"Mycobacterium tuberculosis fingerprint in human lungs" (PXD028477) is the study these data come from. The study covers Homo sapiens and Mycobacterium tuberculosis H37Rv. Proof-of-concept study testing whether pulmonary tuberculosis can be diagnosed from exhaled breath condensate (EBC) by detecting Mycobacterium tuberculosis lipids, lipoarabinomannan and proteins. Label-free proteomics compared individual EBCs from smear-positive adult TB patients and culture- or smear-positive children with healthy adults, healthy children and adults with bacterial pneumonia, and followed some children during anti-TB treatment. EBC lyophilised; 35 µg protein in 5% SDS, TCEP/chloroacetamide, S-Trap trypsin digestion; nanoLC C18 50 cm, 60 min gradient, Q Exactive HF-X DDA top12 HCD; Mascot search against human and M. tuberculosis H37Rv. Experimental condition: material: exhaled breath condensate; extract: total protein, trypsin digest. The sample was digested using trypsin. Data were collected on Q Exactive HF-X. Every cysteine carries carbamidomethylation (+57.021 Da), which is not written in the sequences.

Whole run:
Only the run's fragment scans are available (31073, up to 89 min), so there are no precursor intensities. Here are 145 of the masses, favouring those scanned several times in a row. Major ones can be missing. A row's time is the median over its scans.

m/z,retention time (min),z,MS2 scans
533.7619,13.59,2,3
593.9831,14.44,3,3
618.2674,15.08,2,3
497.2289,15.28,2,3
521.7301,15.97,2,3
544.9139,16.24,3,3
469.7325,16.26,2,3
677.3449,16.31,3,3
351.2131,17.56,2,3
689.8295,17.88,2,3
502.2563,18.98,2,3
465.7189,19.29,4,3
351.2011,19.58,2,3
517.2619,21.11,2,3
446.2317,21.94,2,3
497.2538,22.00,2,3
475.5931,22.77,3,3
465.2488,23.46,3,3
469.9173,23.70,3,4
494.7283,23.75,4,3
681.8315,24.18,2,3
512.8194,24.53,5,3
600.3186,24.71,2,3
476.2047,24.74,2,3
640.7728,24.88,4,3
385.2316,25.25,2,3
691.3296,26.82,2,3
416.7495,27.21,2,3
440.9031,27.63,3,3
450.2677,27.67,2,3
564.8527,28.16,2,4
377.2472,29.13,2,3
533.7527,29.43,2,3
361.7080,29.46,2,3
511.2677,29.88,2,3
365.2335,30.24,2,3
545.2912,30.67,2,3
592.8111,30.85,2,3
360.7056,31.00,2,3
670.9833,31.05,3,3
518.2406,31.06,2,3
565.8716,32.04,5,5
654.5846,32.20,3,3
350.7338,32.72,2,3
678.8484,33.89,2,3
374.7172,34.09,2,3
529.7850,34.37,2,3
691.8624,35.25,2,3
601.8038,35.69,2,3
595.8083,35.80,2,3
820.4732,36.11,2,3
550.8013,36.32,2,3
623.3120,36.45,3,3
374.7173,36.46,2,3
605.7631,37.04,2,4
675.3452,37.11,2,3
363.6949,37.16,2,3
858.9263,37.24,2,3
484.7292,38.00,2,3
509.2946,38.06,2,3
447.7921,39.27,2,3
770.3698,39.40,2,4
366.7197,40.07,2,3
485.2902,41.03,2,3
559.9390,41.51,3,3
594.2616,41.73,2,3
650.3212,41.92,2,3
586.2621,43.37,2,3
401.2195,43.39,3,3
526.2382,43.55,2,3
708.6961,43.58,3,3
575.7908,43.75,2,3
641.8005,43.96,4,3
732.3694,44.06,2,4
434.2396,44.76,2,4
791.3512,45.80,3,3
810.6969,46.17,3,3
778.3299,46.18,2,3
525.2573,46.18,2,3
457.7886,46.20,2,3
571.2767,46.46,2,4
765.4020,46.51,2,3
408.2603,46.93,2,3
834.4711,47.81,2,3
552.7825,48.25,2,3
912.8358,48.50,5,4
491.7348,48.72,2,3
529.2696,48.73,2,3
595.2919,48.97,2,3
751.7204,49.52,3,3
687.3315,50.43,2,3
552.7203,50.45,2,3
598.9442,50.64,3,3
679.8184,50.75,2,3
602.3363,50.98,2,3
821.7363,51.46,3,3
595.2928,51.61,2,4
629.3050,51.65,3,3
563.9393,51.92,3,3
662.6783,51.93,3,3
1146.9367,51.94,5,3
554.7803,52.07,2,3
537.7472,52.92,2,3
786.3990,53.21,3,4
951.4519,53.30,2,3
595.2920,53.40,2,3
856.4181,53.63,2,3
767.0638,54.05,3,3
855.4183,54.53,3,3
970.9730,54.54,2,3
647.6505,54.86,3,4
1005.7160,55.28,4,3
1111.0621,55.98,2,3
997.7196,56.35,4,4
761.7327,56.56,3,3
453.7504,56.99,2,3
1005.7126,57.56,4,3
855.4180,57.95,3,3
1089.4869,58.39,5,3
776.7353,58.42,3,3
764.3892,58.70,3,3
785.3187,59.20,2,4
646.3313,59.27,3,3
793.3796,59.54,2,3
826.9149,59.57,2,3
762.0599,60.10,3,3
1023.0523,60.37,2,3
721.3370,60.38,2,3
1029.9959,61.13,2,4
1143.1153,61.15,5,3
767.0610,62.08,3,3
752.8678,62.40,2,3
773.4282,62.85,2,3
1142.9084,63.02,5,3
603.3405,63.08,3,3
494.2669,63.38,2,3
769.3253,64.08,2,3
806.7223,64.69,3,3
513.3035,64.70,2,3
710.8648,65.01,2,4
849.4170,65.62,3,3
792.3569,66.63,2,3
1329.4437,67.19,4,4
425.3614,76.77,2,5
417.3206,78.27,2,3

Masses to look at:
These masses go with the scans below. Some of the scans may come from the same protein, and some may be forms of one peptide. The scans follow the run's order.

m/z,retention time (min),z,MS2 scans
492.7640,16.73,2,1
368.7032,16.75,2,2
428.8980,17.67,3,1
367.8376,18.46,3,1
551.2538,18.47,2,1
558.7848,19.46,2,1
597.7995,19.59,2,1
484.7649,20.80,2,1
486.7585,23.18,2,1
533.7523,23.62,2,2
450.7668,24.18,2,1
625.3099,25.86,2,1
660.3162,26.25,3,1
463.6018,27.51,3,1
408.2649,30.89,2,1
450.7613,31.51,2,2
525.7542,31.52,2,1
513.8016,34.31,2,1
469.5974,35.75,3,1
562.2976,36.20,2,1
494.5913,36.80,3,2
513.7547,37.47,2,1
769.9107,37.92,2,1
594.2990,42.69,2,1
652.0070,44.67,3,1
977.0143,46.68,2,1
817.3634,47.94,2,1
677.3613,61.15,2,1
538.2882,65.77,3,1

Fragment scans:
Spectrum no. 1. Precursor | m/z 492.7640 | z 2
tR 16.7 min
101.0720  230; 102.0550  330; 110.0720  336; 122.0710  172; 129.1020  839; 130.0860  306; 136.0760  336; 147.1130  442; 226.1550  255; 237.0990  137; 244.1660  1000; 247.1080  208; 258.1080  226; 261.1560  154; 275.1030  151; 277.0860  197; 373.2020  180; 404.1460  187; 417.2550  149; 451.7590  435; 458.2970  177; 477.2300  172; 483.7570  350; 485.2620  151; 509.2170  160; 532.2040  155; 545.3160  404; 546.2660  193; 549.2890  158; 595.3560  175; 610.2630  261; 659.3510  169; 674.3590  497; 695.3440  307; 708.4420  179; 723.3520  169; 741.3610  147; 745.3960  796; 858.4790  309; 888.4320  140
First choice: EM(+15.99)LHTLPK
Chance of being right: 0.99
Source protein: Probable ribonucleotide transport ATP-binding protein mkl (mkl, P9WQL5, Mycobacterium tuberculosis)
Explained peaks: y1 (147.1130) | y2 (244.1660) | y4 (458.2970) | y5 (595.3560) | y6 (708.4420) | b2 (277.0860) | b6 (741.3610) | y1-H2O (129.1020) | y1-NH3 (130.0860) | y2-H2O (226.1550) | b4-H2O (509.2170) | b5-H2O (610.2630) | b6-H2O (723.3520) | a1 (102.0550) | precursor-H2O++ (483.7570) | H immonium (110.0720)

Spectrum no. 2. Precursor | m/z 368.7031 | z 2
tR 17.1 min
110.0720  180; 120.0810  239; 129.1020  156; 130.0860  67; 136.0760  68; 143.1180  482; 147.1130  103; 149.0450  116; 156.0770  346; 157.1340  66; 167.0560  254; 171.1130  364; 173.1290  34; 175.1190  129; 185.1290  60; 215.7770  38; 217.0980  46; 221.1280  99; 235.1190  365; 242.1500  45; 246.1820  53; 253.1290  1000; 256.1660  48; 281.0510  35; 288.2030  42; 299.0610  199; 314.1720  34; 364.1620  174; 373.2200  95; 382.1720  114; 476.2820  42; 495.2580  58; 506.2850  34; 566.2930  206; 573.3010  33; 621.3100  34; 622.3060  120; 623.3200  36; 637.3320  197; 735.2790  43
First choice: VAAIEPH
Chance of being right: 0.99
Source protein: Conserved protein (Rv1232c, O86315, Mycobacterium tuberculosis)
Explained peaks: y1 (156.0770) | y2 (253.1290) | y3 (382.1720) | y4 (495.2580) | y5 (566.2930) | y6 (637.3320) | b2 (171.1130) | b3 (242.1500) | y2-H2O (235.1190) | y3-H2O (364.1620) | a2 (143.1180) | int. AI-CO (157.1340) | int. AI (185.1290) | int. AAI (256.1660) | int. AIE (314.1720) | H immonium (110.0720)

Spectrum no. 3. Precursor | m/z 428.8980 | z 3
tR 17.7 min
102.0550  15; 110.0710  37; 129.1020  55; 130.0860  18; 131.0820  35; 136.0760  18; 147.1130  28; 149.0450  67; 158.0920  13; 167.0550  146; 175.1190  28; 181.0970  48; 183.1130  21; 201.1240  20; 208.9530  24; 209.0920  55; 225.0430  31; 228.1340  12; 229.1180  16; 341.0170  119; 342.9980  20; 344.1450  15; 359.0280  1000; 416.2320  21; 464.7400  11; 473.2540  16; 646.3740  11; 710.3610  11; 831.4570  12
First choice: EPLNANEELKK
Chance of being right: 0.90
Source protein: Sulfite reductase [ferredoxin] (sir, P9WJ03, Mycobacterium tuberculosis)
Explained peaks: y1 (147.1130) | y5 (646.3740) | y7 (831.4570) | y7++ (416.2320) | y8++ (473.2540) | y1-H2O (129.1020) | y1-NH3 (130.0860) | y8-NH3++ (464.7400) | b2-H2O (209.0920) | a1 (102.0550)

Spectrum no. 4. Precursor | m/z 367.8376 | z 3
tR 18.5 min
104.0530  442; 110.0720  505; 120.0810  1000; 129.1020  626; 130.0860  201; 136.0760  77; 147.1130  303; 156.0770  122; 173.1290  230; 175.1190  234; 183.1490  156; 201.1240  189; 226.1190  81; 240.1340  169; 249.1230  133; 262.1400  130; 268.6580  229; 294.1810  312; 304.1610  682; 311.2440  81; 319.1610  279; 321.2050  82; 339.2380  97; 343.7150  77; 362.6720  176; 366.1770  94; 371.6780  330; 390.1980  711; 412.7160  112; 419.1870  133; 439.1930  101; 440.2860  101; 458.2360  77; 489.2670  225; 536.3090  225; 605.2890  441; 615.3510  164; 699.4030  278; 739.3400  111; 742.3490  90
First choice: MDIHSVDER
Chance of being right: 0.99
Source protein: UPF0336 protein Rv0637 (Rv0637, P9WFJ9, Mycobacterium tuberculosis)
Explained peaks: y1 (175.1190) | y2 (304.1610) | y3 (419.1870) | y5 (605.2890) | y6 (742.3490) | y6++ (371.6780) | y6-H2O++ (362.6720) | int. DIH (366.1770) | int. HSVD (439.1930) | M immonium (104.0530) | H immonium (110.0720)
Probable second peptide in the scan: FEKPIVAGDK, 3+, precursor 368.54. Ions: y1 (147.1130) | y2 (262.1400) | y3 (319.1610) | y4 (390.1980) | y5 (489.2670) | b5 (615.3510) | y7 (699.4030)

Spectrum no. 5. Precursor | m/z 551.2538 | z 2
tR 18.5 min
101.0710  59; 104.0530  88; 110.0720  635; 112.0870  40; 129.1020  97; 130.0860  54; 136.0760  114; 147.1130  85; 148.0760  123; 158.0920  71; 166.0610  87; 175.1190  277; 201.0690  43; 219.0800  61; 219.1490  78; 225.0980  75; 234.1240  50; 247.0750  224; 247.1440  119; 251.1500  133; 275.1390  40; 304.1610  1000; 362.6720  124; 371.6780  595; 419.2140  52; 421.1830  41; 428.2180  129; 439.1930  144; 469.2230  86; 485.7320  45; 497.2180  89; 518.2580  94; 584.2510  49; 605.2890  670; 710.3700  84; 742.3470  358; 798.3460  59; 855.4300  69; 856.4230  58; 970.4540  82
Same neutral mass as scan 4, at another charge and at about the same time. Recurring here: that scan's y1, y2, y5, y6 and y6++.
First choice: MDIHSVDER
Chance of being right: 0.99
Source protein: UPF0336 protein Rv0637 (Rv0637, P9WFJ9, Mycobacterium tuberculosis)
Explained peaks: y1 (175.1190) | y2 (304.1610) | y4 (518.2580) | y5 (605.2890) | y6 (742.3470) | y6++ (371.6780) | y7 (855.4300) | y7++ (428.2180) | y8 (970.4540) | y8++ (485.7320) | b2 (247.0750) | b4 (497.2180) | b5 (584.2510) | b7 (798.3460) | y1-NH3 (158.0920) | y6-H2O++ (362.6720) | y7-H2O++ (419.2140) | a2 (219.0800) | a4 (469.2230) | int. HS (225.0980) | int. IH (251.1500) | int. HSVD (439.1930) | M immonium (104.0530) | H immonium (110.0720) | R-NH3 immonium (112.0870)

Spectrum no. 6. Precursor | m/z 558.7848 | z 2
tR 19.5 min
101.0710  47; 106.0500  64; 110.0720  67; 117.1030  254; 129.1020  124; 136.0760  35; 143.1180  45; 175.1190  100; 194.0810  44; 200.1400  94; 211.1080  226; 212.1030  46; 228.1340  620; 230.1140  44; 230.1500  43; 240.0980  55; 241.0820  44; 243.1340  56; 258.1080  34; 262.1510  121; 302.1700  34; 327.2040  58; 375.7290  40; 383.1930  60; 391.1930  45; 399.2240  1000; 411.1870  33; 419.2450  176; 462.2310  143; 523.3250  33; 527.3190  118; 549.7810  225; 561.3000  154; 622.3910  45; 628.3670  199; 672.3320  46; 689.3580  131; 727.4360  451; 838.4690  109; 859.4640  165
First choice: QEGLQVAESR
Chance of being right: 0.99
Source protein: Uncharacterized protein Rv2277c (Rv2277c, P9WLF1, Mycobacterium tuberculosis) (or a close relative)
Explained peaks: y1 (175.1190) | y2 (262.1510) | y3 (391.1930) | y4 (462.2310) | y5 (561.3000) | y6 (689.3580) | y8 (859.4640) | b2 (258.1080) | y6-NH3 (672.3320) | b2-H2O (240.0980) | b2-NH3 (241.0820) | b4-NH3 (411.1870) | a1 (101.0710) | a2 (230.1140) | precursor-H2O++ (549.7810)

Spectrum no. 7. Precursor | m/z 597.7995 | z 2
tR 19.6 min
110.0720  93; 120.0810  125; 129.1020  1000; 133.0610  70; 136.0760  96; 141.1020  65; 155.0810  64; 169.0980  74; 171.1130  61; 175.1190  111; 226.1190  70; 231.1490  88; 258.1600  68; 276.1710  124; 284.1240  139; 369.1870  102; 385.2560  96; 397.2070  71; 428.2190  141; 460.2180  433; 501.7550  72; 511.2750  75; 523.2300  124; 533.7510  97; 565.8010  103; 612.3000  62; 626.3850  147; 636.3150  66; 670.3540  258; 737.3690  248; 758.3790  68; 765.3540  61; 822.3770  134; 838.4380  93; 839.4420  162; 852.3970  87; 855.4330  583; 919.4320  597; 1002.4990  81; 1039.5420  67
First choice: KFPGEISGGM(+15.99)R
Chance of being right: 0.99
Source protein: Probable ribonucleotide transport ATP-binding protein mkl (mkl, P9WQL5, Mycobacterium tuberculosis)
Explained peaks: y1 (175.1190) | y5 (523.2300) | y6 (636.3150) | y7 (765.3540) | y8 (822.3770) | y9 (919.4320) | y9++ (460.2180) | y10++ (533.7510) | b2 (276.1710) | y8-CH4SO (758.3790) | y10-CH4SO (1002.4990) | y10-CH4SO++ (501.7550) | b2-H2O (258.1600) | b9-H2O (855.4330) | b9-H2O++ (428.2190) | precursor-CH4SO++ (565.8010) | int. PG (155.0810) | int. PGE (284.1240) | int. PGEI (397.2070) | F immonium (120.0810)

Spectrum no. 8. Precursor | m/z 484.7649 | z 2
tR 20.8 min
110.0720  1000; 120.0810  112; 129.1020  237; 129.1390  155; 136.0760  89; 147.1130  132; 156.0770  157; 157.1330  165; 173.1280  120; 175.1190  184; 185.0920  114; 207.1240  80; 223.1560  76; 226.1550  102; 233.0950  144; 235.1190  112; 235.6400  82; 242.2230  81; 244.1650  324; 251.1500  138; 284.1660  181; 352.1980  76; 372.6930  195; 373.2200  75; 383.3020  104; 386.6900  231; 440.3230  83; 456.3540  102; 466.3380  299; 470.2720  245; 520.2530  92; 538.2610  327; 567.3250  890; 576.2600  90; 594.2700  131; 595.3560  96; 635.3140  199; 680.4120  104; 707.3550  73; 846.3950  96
Compared with scan 1, the neutral mass is about 16.00 Da lighter. Recurring here: that scan's y1, y2 and y5.
First choice: EMLHTLPK
Chance of being right: 0.90
Source protein: Probable ribonucleotide transport ATP-binding protein mkl (mkl, P9WQL5, Mycobacterium tuberculosis)
Explained peaks: y1 (147.1130) | y2 (244.1650) | y5 (595.3560) | y1-H2O (129.1020) | y2-H2O (226.1550) | b5-H2O (594.2700) | b6-H2O (707.3550) | a2 (233.0950) | int. LHT (352.1980) | H immonium (110.0720)

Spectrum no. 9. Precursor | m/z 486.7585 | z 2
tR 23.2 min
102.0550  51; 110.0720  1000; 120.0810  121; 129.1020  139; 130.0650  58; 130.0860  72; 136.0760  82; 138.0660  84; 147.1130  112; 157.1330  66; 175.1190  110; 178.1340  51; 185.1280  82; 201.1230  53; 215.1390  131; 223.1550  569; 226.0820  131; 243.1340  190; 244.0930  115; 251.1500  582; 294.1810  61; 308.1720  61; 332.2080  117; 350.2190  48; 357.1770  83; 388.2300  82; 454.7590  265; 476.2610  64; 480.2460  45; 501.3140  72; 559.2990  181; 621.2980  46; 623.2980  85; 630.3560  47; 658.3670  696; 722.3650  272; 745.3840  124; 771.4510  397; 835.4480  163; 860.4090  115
First choice: HLVM(+15.99)FGPR
Chance of being right: 0.99
Source protein: Probable ribonucleotide transport ATP-binding protein mkl (mkl, P9WQL5, Mycobacterium tuberculosis)
Explained peaks: y1 (175.1190) | y4 (476.2610) | y5 (623.2980) | y6 (722.3650) | y7 (835.4480) | b2 (251.1500) | b3 (350.2190) | y5-CH4SO (559.2990) | y6-CH4SO (658.3670) | y7-CH4SO (771.4510) | b3-H2O (332.2080) | a2 (223.1550) | precursor-CH4SO++ (454.7590) | H immonium (110.0720) | F immonium (120.0810)

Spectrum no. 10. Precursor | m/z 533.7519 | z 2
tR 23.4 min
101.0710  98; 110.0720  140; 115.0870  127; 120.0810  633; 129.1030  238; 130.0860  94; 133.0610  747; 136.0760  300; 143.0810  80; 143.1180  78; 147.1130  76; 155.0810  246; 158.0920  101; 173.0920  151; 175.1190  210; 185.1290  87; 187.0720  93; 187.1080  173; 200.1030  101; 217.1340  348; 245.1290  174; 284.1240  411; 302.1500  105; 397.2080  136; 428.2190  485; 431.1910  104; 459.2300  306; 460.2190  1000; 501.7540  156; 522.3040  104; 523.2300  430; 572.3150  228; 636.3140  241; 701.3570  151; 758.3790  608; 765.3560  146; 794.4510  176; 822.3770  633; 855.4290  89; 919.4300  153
Compared with scan 7, this peptide measures about 128.10 Da lighter. Recurring here: that scan's y1, y5, y6, y7, y8, y9 and y9++.
First choice: FPGEISGGM(+15.99)R
Chance of being right: 0.99
Source protein: Probable ribonucleotide transport ATP-binding protein mkl (mkl, P9WQL5, Mycobacterium tuberculosis)
Explained peaks: y1 (175.1190) | y5 (523.2300) | y6 (636.3140) | y7 (765.3560) | y8 (822.3770) | y9 (919.4300) | y9++ (460.2190) | b2 (245.1290) | b3 (302.1500) | b4 (431.1910) | y1-NH3 (158.0920) | y5-CH4SO (459.2300) | y6-CH4SO (572.3150) | y7-CH4SO (701.3570) | y8-CH4SO (758.3790) | y9-CH4SO (855.4290) | y9-CH4SO++ (428.2190) | a2 (217.1340) | precursor-CH4SO++ (501.7540) | int. PG (155.0810) | int. GE (187.0720) | int. PGE (284.1240) | int. PGEI (397.2080) | F immonium (120.0810)

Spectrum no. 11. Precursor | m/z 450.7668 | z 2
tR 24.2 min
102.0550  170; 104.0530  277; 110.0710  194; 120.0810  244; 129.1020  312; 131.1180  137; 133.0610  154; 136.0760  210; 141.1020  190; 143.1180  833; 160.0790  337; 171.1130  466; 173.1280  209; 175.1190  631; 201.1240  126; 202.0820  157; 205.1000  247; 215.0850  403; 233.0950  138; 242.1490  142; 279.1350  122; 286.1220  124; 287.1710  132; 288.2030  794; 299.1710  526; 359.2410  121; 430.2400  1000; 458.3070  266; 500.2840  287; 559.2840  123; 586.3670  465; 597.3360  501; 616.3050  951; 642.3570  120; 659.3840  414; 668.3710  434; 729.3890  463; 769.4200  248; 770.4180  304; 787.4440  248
First choice: SGGIQVIAR
Chance of being right: 0.90
Runners-up: LQGEGKLR (0.05)
Different peptides fit this precursor.
Source protein: HTH-type transcriptional regulator Rv1719 (Rv1719, P71977, Mycobacterium tuberculosis)
Explained peaks, assuming the first: y1 (175.1190) | y3 (359.2410) | y4 (458.3070) | y5 (586.3670) | b3 (202.0820)
Probable second peptide in the scan: MTAPPDLR, 2+, precursor 450.74. Ions: b2 (233.0950) | y2 (288.2030) | y4 (500.2840) | y5 (597.3360) | y6 (668.3710) | y7 (769.4200)

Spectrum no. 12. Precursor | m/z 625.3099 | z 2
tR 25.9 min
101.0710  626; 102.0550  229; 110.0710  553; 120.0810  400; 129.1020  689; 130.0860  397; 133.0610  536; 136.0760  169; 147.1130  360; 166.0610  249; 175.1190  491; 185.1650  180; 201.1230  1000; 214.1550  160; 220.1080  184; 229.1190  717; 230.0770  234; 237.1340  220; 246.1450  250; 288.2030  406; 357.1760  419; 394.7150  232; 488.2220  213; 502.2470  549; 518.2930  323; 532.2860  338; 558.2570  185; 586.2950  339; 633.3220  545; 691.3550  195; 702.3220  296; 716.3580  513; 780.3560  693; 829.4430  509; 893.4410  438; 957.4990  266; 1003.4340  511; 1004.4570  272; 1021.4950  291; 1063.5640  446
First choice: VEQLM(+15.99)DTELR
Chance of being right: 0.99
Source protein: Nonaprenyl diphosphate synthase (grcC1, O06428, Mycobacterium tuberculosis)
Explained peaks: y1 (175.1190) | y2 (288.2030) | y4 (518.2930) | y5 (633.3220) | y6 (780.3560) | y7 (893.4410) | y8 (1021.4950) | b2 (229.1190) | b3 (357.1760) | y6-CH4SO (716.3580) | y7-CH4SO (829.4430) | y8-CH4SO (957.4990) | y8-H2O++ (502.2470) | a2 (201.1230) | Q immonium (101.0710) | E immonium (102.0550)

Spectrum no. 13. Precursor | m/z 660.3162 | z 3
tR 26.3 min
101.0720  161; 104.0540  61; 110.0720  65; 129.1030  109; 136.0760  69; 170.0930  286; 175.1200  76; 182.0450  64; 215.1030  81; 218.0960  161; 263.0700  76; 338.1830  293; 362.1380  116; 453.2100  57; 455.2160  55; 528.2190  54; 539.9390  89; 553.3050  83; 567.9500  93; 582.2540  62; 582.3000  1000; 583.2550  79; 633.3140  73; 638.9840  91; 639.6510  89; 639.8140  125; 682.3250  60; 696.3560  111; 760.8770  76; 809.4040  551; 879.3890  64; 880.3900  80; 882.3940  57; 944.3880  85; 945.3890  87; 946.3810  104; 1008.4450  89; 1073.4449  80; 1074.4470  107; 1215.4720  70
First choice: VDM(+15.99)PELDPSGAPDRPGGPR
Chance of being right: 0.90
Source protein: Conserved protein (Rv1232c, O86315, Mycobacterium tuberculosis)
Explained peaks: y1 (175.1200) | y12++ (582.3000) | y13++ (639.8140) | y14++ (696.3560) | y15++ (760.8770) | y16++ (809.4040) | y16+++ (539.9390) | b2 (215.1030) | b3 (362.1380) | precursor-CH4SO+++ (638.9840) | int. DM(+15.99) (263.0700) | int. PELD (455.2160) | M immonium (104.0540)

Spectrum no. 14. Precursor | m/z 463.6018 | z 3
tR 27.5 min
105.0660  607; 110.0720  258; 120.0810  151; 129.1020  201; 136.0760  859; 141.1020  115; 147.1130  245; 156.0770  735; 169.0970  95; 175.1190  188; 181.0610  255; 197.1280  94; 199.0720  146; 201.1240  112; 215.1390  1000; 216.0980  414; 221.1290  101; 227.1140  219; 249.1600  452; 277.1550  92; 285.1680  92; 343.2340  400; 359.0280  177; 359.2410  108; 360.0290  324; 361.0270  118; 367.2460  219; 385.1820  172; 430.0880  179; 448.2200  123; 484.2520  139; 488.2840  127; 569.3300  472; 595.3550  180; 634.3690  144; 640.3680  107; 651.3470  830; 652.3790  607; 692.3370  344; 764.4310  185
First choice: RPLIDGPAPEPVK
Chance of being right: 0.99
Source protein: Sulfite reductase [ferredoxin] (sir, P9WJ03, Mycobacterium tuberculosis)
Explained peaks: y1 (147.1130) | y3 (343.2340) | y5 (569.3300) | y5++ (285.1680) | y6 (640.3680) | b3 (367.2460) | b5 (595.3550) | b6 (652.3790) | y1-H2O (129.1020) | b3-H2O++ (175.1190) | b6-H2O (634.3690)
Probable second peptide in the scan: YLYEIAR, 2+, precursor 464.25. Ions: b2 (277.1550) | y3 (359.2410) | y4 (488.2840) | y5 (651.3470) | y6 (764.4310)

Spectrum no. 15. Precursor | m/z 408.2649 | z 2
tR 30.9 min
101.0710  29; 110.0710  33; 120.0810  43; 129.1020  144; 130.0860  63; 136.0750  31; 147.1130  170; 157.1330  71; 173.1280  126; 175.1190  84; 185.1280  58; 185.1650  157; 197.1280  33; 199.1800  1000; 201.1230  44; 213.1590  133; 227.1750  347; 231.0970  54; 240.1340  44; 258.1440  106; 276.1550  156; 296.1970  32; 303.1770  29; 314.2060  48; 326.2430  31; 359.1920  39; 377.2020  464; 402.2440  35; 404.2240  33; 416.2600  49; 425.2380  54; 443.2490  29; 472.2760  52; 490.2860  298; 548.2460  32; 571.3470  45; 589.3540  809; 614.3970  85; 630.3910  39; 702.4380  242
First choice: LLVITEK
Chance of being right: 0.99
Source protein: Conserved protein (Rv2061c, O86340, Mycobacterium tuberculosis)
Explained peaks: y1 (147.1130) | y2 (276.1550) | y3 (377.2020) | y4 (490.2860) | y5 (589.3540) | y6 (702.4380) | b2 (227.1750) | b3 (326.2430) | y1-H2O (129.1020) | y1-NH3 (130.0860) | y2-H2O (258.1440) | y3-H2O (359.1920) | y4-H2O (472.2760) | y5-H2O (571.3470) | a2 (199.1800) | int. LV-CO (185.1650) | int. LV (213.1590) | int. TE (231.0970) | int. VIT-H2O (296.1970) | int. VIT (314.2060) | int. VITE (443.2490)

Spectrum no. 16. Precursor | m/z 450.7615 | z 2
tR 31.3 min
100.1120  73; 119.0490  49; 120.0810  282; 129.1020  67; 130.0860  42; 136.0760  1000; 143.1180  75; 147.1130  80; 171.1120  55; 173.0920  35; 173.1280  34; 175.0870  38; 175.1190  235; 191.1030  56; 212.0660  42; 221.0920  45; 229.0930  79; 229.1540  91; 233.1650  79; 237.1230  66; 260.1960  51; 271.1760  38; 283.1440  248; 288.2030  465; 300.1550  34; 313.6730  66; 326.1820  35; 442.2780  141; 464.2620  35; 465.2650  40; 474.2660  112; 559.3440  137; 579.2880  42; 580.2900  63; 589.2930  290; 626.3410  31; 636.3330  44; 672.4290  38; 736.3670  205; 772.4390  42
First choice: NNIGLELK
Chance of being right: 0.90
Source protein: Conserved protein (Rv2061c, O86340, Mycobacterium tuberculosis)
Explained peaks: y1 (147.1130) | y2 (260.1960) | y5 (559.3440) | y6 (672.4290) | b2 (229.0930) | y1-H2O (129.1020) | y1-NH3 (130.0860) | b2-NH3 (212.0660)

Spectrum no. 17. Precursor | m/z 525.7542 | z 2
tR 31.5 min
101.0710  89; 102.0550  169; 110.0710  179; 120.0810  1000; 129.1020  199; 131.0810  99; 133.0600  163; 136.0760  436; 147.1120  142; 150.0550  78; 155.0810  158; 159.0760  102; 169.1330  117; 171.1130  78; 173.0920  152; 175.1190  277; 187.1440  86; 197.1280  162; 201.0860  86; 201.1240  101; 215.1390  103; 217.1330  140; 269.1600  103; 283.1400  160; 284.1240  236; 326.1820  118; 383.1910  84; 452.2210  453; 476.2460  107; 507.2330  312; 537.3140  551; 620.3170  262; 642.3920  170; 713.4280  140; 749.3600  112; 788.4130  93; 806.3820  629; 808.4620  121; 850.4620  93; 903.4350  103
Relative to scan 10, the neutral mass is about 16.00 Da lighter. Recurring here: scan 10's y1. Shifted by that mass: that scan's y5 to 507.2330, y6 to 620.3170, y7 to 749.3600, y8 to 806.3820, y9 to 903.4350.
First choice: FPGEISGGMR
Chance of being right: 0.99
Source protein: Probable ribonucleotide transport ATP-binding protein mkl (mkl, P9WQL5, Mycobacterium tuberculosis)
Explained peaks: y1 (175.1190) | y5 (507.2330) | y6 (620.3170) | y7 (749.3600) | y8 (806.3820) | y9 (903.4350) | y9++ (452.2210) | a2 (217.1330) | int. PG (155.0810) | int. IS (201.1240) | int. PGE (284.1240) | E immonium (102.0550) | F immonium (120.0810)

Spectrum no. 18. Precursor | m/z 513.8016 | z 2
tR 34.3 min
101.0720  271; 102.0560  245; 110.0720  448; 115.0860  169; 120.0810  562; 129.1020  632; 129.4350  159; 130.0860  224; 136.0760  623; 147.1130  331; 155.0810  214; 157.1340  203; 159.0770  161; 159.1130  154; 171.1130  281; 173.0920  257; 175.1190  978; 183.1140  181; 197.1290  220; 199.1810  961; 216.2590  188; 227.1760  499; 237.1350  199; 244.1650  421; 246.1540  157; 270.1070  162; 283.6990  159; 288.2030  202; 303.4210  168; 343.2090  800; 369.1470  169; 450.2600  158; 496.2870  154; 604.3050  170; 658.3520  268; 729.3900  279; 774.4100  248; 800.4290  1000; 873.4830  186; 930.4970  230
First choice: LLAASIDPAR
Chance of being right: 0.99
Source protein: Ribosomal RNA small subunit methyltransferase A (ksgA, P9WH07, Mycobacterium tuberculosis)
Explained peaks: y1 (175.1190) | y2 (246.1540) | y3 (343.2090) | y6 (658.3520) | y7 (729.3900) | y8 (800.4290) | b2 (227.1760) | a2 (199.1810)

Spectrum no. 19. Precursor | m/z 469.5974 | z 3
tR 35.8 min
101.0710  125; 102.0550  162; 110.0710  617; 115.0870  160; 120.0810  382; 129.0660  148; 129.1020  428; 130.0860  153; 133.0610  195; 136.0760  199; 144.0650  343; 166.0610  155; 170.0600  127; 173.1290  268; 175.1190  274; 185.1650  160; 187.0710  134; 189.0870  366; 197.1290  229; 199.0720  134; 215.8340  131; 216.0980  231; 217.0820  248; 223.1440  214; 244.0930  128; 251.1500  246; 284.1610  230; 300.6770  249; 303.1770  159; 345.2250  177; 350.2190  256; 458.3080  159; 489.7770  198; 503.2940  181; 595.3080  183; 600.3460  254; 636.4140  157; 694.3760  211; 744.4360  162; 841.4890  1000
First choice: DTVIHPGTQLLGR
Chance of being right: 0.99
Source protein: Bifunctional protein GlmU (glmU, P9WMN3, Mycobacterium tuberculosis)
Explained peaks: y1 (175.1190) | y3 (345.2250) | y4 (458.3080) | y7 (744.4360) | y8 (841.4890) | y9++ (489.7770) | b2 (217.0820) | b2-H2O (199.0720) | a2 (189.0870) | int. VIH (350.2190) | Q immonium (101.0710) | H immonium (110.0710)

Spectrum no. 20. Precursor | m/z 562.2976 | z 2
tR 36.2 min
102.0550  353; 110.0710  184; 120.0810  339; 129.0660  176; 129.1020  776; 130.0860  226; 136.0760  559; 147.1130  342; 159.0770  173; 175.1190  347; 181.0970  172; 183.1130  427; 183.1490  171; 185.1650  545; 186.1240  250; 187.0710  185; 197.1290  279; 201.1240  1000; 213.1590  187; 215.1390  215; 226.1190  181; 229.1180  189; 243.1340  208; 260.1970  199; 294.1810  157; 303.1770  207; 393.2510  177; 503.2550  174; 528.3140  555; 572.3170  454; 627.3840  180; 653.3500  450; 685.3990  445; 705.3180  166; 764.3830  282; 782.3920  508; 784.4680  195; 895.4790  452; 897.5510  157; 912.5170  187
First choice: EVLETEYLK
Chance of being right: 0.99
Source protein: Sulfite reductase [ferredoxin] (sir, P9WJ03, Mycobacterium tuberculosis)
Explained peaks: y1 (147.1130) | y2 (260.1970) | y5 (653.3500) | y6 (782.3920) | y7 (895.4790) | b2 (229.1180) | y1-H2O (129.1020) | y1-NH3 (130.0860) | y6-H2O (764.3830) | a1 (102.0550) | a2 (201.1240) | Y immonium (136.0760)
Probable second peptide in the scan: EPIVISNVPR, 2+, precursor 562.33. Ions: y1 (175.1190) | y5 (572.3170) | y6 (685.3990) | y7 (784.4680) | y8 (897.5510)

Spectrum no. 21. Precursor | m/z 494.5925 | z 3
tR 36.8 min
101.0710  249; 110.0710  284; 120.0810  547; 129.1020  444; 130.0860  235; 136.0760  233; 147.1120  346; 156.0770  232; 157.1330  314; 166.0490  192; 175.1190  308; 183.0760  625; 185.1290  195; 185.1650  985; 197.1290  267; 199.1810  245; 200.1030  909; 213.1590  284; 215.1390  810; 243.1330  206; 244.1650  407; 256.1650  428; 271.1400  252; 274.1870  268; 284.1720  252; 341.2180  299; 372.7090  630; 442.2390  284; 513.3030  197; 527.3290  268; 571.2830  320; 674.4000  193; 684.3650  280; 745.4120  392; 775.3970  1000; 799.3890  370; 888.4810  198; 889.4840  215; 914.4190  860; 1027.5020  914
First choice: AQAAILDDLEGTHK
Chance of being right: 0.99
Source protein: Probable ribonucleotide transport ATP-binding protein mkl (mkl, P9WQL5, Mycobacterium tuberculosis)
Explained peaks: y1 (147.1120) | y2 (284.1720) | y4 (442.2390) | y5 (571.2830) | y6 (684.3650) | y7 (799.3890) | y8 (914.4190) | y9 (1027.5020) | b2 (200.1030) | b3 (271.1400) | y1-H2O (129.1020) | y1-NH3 (130.0860) | b2-NH3 (183.0760) | int. AAI (256.1650) | Q immonium (101.0710) | H immonium (110.0710)

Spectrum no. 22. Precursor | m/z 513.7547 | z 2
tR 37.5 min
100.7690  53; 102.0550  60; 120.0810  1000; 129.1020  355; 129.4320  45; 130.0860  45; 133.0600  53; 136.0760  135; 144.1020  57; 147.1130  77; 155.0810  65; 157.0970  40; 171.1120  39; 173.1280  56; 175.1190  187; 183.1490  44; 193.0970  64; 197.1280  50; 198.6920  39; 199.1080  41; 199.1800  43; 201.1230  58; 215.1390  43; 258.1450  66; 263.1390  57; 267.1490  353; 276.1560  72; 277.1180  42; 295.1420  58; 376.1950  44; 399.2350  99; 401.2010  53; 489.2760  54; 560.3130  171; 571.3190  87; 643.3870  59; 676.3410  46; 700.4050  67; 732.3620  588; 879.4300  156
First choice: FFGDALSNR
Chance of being right: 0.99
Source protein: Uncharacterized protein Rv1836c (Rv1836c, P9WLQ9, Mycobacterium tuberculosis)
Explained peaks: y1 (175.1190) | y3 (376.1950) | y4 (489.2760) | y5 (560.3130) | y7 (732.3620) | y8 (879.4300) | b2 (295.1420) | a2 (267.1490) | int. LS-CO (173.1280) | int. LS (201.1230) | F immonium (120.0810)

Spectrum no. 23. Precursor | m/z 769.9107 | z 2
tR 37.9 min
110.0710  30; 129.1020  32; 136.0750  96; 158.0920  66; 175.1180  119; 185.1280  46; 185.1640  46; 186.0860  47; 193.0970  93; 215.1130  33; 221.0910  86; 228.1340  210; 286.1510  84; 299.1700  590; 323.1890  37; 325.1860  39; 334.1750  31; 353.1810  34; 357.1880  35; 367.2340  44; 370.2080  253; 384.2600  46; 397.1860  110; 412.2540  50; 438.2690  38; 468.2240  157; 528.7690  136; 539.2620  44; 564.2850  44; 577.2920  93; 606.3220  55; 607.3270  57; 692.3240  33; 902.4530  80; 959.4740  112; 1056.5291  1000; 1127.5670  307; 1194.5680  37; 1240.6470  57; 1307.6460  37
First choice: INAIAPGPIDTEATR
Chance of being right: 0.99
Source protein: Uncharacterized oxidoreductase Rv0769 (Rv0769, P9WGQ9, Mycobacterium tuberculosis)
Explained peaks: y1 (175.1180) | y5 (577.2920) | y6 (692.3240) | y8 (902.4530) | y9 (959.4740) | y10 (1056.5291) | y10++ (528.7690) | y11 (1127.5670) | y11++ (564.2850) | y12 (1240.6470) | b2 (228.1340) | b3 (299.1700) | b4 (412.2540) | y1-NH3 (158.0920) | a4 (384.2600) | int. AI (185.1280) | int. NA (186.0860) | int. NAIA (370.2080)

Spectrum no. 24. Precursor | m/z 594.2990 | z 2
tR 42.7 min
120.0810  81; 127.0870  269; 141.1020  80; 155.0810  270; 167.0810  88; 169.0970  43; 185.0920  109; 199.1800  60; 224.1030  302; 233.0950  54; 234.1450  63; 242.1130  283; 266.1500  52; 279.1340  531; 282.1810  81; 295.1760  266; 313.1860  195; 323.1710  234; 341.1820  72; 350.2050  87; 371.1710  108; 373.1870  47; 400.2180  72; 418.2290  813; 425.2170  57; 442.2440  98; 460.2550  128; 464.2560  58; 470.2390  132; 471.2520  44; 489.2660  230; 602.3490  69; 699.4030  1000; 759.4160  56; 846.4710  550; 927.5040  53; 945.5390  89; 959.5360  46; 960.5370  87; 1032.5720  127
First choice: EMPAWLQANK
Chance of being right: 0.90
Source protein: Diacylglycerol acyltransferase/mycolyltransferase Ag85C (fbpC, P9WQN9, Mycobacterium tuberculosis)
Explained peaks: y4 (460.2550) | y6 (759.4160) | y8 (927.5040) | y8++ (464.2560) | y4-H2O (442.2440) | a2 (233.0950)
Probable second peptide in the scan: GPSVFPLAPSSK, 2+, precursor 593.83. Ions: b2 (155.0810) | y2 (234.1450) | b3 (242.1130) | b4 (341.1820) | y4 (418.2290) | y5 (489.2660) | y6 (602.3490) | y7 (699.4030) | y8 (846.4710) | y9 (945.5390) | y10 (1032.5720)

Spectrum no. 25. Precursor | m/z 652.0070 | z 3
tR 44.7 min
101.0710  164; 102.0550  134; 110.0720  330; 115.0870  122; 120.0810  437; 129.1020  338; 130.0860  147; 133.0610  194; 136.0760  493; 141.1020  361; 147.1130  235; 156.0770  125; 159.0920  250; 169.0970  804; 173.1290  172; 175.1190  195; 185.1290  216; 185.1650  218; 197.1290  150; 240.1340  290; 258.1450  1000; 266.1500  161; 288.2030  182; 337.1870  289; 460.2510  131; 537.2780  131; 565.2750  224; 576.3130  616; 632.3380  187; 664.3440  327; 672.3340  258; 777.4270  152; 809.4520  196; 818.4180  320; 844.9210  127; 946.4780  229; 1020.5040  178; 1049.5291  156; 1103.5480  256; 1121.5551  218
First choice: ADIQHVLN(+0.98)GATPPAAPAAPAA
Chance of being right: 0.85
Source protein: Diacylglycerol acyltransferase/mycolyltransferase Ag85C (fbpC, P9WQN9, Mycobacterium tuberculosis)
Explained peaks: y3 (258.1450) | b5 (565.2750) | b6 (664.3440) | b7 (777.4270) | b10 (1020.5040) | b11 (1121.5551) | y3-H2O (240.1340) | b11-H2O (1103.5480) | a5 (537.2780) | int. PPA (266.1500) | int. PPAA (337.1870) | Q immonium (101.0710) | H immonium (110.0720)

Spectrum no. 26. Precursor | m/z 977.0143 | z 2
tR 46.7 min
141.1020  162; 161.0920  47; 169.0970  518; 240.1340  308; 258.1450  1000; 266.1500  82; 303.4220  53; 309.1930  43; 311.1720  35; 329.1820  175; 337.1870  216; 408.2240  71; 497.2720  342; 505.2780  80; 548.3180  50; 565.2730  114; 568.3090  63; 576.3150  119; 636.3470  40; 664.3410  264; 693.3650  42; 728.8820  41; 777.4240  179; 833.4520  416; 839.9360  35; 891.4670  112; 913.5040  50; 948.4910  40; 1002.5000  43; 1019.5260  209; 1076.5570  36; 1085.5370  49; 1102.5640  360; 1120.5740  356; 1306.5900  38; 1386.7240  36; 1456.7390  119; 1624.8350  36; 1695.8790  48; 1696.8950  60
Relative to scan 25, the neutral mass is about 0.99 Da lighter. The peaks in common include that scan's b5, b6, b7 and y3. Moved by the same mass: that scan's b10 to 1019.5260, b11 to 1120.5740.
First choice: ADIQHVLNGATPPAAPAAPAA
Chance of being right: 0.99
Source protein: Diacylglycerol acyltransferase/mycolyltransferase Ag85C (fbpC, P9WQN9, Mycobacterium tuberculosis)
Explained peaks: y2 (161.0920) | y3 (258.1450) | y4 (329.1820) | y6 (497.2720) | y7 (568.3090) | y10 (833.4520) | b5 (565.2730) | b6 (664.3410) | b7 (777.4240) | b8 (891.4670) | b9 (948.4910) | b10 (1019.5260) | b11 (1120.5740) | b14++ (693.3650) | b15++ (728.8820) | b17 (1624.8350) | b18 (1695.8790) | y3-H2O (240.1340) | y4-H2O (311.1720) | b10-NH3 (1002.5000) | b11-H2O (1102.5640) | b18-NH3++ (839.9360) | a6 (636.3470) | int. PA-CO (141.1020) | int. PA (169.0970) | int. PPA (266.1500) | int. PPAA (337.1870) | int. PAAPA (408.2240) | int. PPAAPA (505.2780) | b18 iso1 (1696.8950)

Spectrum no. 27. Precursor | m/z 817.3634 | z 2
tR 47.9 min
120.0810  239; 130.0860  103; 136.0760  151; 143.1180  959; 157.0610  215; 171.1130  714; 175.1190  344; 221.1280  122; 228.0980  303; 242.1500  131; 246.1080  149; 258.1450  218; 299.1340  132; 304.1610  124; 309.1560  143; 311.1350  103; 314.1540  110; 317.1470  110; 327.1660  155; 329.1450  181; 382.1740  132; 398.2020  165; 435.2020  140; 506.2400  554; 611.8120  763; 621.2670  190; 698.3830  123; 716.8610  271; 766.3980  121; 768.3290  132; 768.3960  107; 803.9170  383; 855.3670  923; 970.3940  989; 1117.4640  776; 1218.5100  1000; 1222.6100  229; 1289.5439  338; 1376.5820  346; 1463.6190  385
First choice: AVSSATFDSFDAMER
Chance of being right: 0.99
Source protein: Uncharacterized protein Rv2557 (Rv2557, P9WLA5, Mycobacterium tuberculosis)
Explained peaks: y1 (175.1190) | y2 (304.1610) | y3 (435.2020) | y4 (506.2400) | y5 (621.2670) | y6 (768.3290) | y7 (855.3670) | y8 (970.3940) | y9 (1117.4640) | y10 (1218.5100) | y11 (1289.5439) | y12 (1376.5820) | y13 (1463.6190) | b2 (171.1130) | b3 (258.1450) | b4-H2O (327.1660) | b5-H2O (398.2020) | a2 (143.1180) | int. SSA-H2O (228.0980) | int. SSA (246.1080) | F immonium (120.0810)

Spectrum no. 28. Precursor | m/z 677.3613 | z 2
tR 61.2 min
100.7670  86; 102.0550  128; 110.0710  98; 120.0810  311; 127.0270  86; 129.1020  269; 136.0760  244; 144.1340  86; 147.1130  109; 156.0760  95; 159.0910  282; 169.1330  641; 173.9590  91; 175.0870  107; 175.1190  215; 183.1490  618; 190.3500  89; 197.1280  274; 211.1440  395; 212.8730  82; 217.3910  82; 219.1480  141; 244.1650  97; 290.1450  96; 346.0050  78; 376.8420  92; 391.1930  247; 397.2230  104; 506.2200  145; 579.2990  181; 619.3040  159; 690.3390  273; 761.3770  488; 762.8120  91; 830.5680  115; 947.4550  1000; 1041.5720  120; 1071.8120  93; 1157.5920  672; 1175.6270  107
First choice: PVPIWAALDTDR
Chance of being right: 0.99
Source protein: Conserved protein (Rv2061c, O86340, Mycobacterium tuberculosis)
Explained peaks: y1 (175.1190) | y2 (290.1450) | y3 (391.1930) | y4 (506.2200) | y5 (619.3040) | y6 (690.3390) | y7 (761.3770) | y8 (947.4550) | y10 (1157.5920) | y10++ (579.2990) | b2 (197.1280) | a2 (169.1330) | int. PI-CO (183.1490) | int. PI (211.1440) | int. PIW (397.2230) | W immonium (159.0910)

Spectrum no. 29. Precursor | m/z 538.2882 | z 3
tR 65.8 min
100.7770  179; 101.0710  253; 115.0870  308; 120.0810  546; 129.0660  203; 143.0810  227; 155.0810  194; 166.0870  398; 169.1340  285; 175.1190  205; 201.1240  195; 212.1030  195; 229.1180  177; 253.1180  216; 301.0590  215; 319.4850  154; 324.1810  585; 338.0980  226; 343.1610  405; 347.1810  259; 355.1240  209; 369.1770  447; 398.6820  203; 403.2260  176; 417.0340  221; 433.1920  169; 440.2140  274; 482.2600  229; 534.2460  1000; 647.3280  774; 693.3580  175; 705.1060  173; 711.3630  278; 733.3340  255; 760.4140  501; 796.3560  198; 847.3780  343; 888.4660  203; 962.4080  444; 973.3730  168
First choice: none found

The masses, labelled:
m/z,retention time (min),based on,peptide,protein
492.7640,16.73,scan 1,EM(+15.99)LHTLPK,mkl
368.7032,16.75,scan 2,VAAIEPH,Conserved protein (O86315)
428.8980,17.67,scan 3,EPLNANEELKK,sir
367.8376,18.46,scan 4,MDIHSVDER,Rv0637
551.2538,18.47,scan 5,MDIHSVDER,Rv0637
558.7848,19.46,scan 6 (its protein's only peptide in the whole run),QEGLQVAESR,Rv2277c (or a close relative) (rests on one peptide)
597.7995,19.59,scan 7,KFPGEISGGM(+15.99)R,mkl
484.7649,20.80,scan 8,EMLHTLPK,mkl
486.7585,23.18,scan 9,HLVM(+15.99)FGPR,mkl
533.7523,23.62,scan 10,FPGEISGGM(+15.99)R,mkl
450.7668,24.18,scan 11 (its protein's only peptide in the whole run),SGGIQVIAR,Rv1719 (rests on one peptide)
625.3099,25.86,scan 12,VEQLM(+15.99)DTELR,grcC1
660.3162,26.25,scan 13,VDM(+15.99)PELDPSGAPDRPGGPR,Conserved protein (O86315)
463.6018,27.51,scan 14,RPLIDGPAPEPVK,sir
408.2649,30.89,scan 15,LLVITEK,Conserved protein (O86340)
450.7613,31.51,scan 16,NNIGLELK,Conserved protein (O86340)
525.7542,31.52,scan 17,FPGEISGGMR,mkl
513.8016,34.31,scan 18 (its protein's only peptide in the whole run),LLAASIDPAR,ksgA (rests on one peptide)
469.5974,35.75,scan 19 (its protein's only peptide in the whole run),DTVIHPGTQLLGR,glmU (rests on one peptide)
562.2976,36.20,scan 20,EVLETEYLK,sir
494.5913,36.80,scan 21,AQAAILDDLEGTHK,mkl
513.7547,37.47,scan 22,FFGDALSNR,Rv1836c
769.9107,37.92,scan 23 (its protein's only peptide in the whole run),INAIAPGPIDTEATR,Rv0769 (rests on one peptide)
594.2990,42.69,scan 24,EMPAWLQANK,fbpC
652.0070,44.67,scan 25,ADIQHVLN(+0.98)GATPPAAPAAPAA,fbpC
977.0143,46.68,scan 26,ADIQHVLNGATPPAAPAAPAA,fbpC
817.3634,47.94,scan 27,AVSSATFDSFDAMER,Rv2557
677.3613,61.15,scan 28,PVPIWAALDTDR,Conserved protein (O86340)
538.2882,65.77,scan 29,unlabelled,-

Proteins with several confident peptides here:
- Scans 1, 7, 8, 9, 10, 17 and 21: 5 peptides of Probable ribonucleotide transport ATP-binding protein mkl (mkl, P9WQL5, Mycobacterium tuberculosis). These scans cover residues 159-169, 241-248, 329-336 and 338-351 of its 359 residues.
- Scans 2 and 13: 2 peptides of Conserved protein (Rv1232c, O86315, Mycobacterium tuberculosis). These scans cover residues 64-70 and 417-435 of its 435 residues.
- Scans 3, 14 and 20: 3 peptides of Sulfite reductase [ferredoxin] (sir, P9WJ03, Mycobacterium tuberculosis). These scans cover residues 21-31 and 305-326 of its 555 residues.
- Scans 15, 16 and 28: 3 peptides of Conserved protein (Rv2061c, O86340, Mycobacterium tuberculosis). These scans cover residues 27-38, 42-48 and 120-127 of its 134 residues.
- Scans 24, 25 and 26: 2 peptides of Diacylglycerol acyltransferase/mycolyltransferase Ag85C (fbpC, P9WQN9, Mycobacterium tuberculosis). These scans cover residues 148-157 and 320-340 of its 340 residues.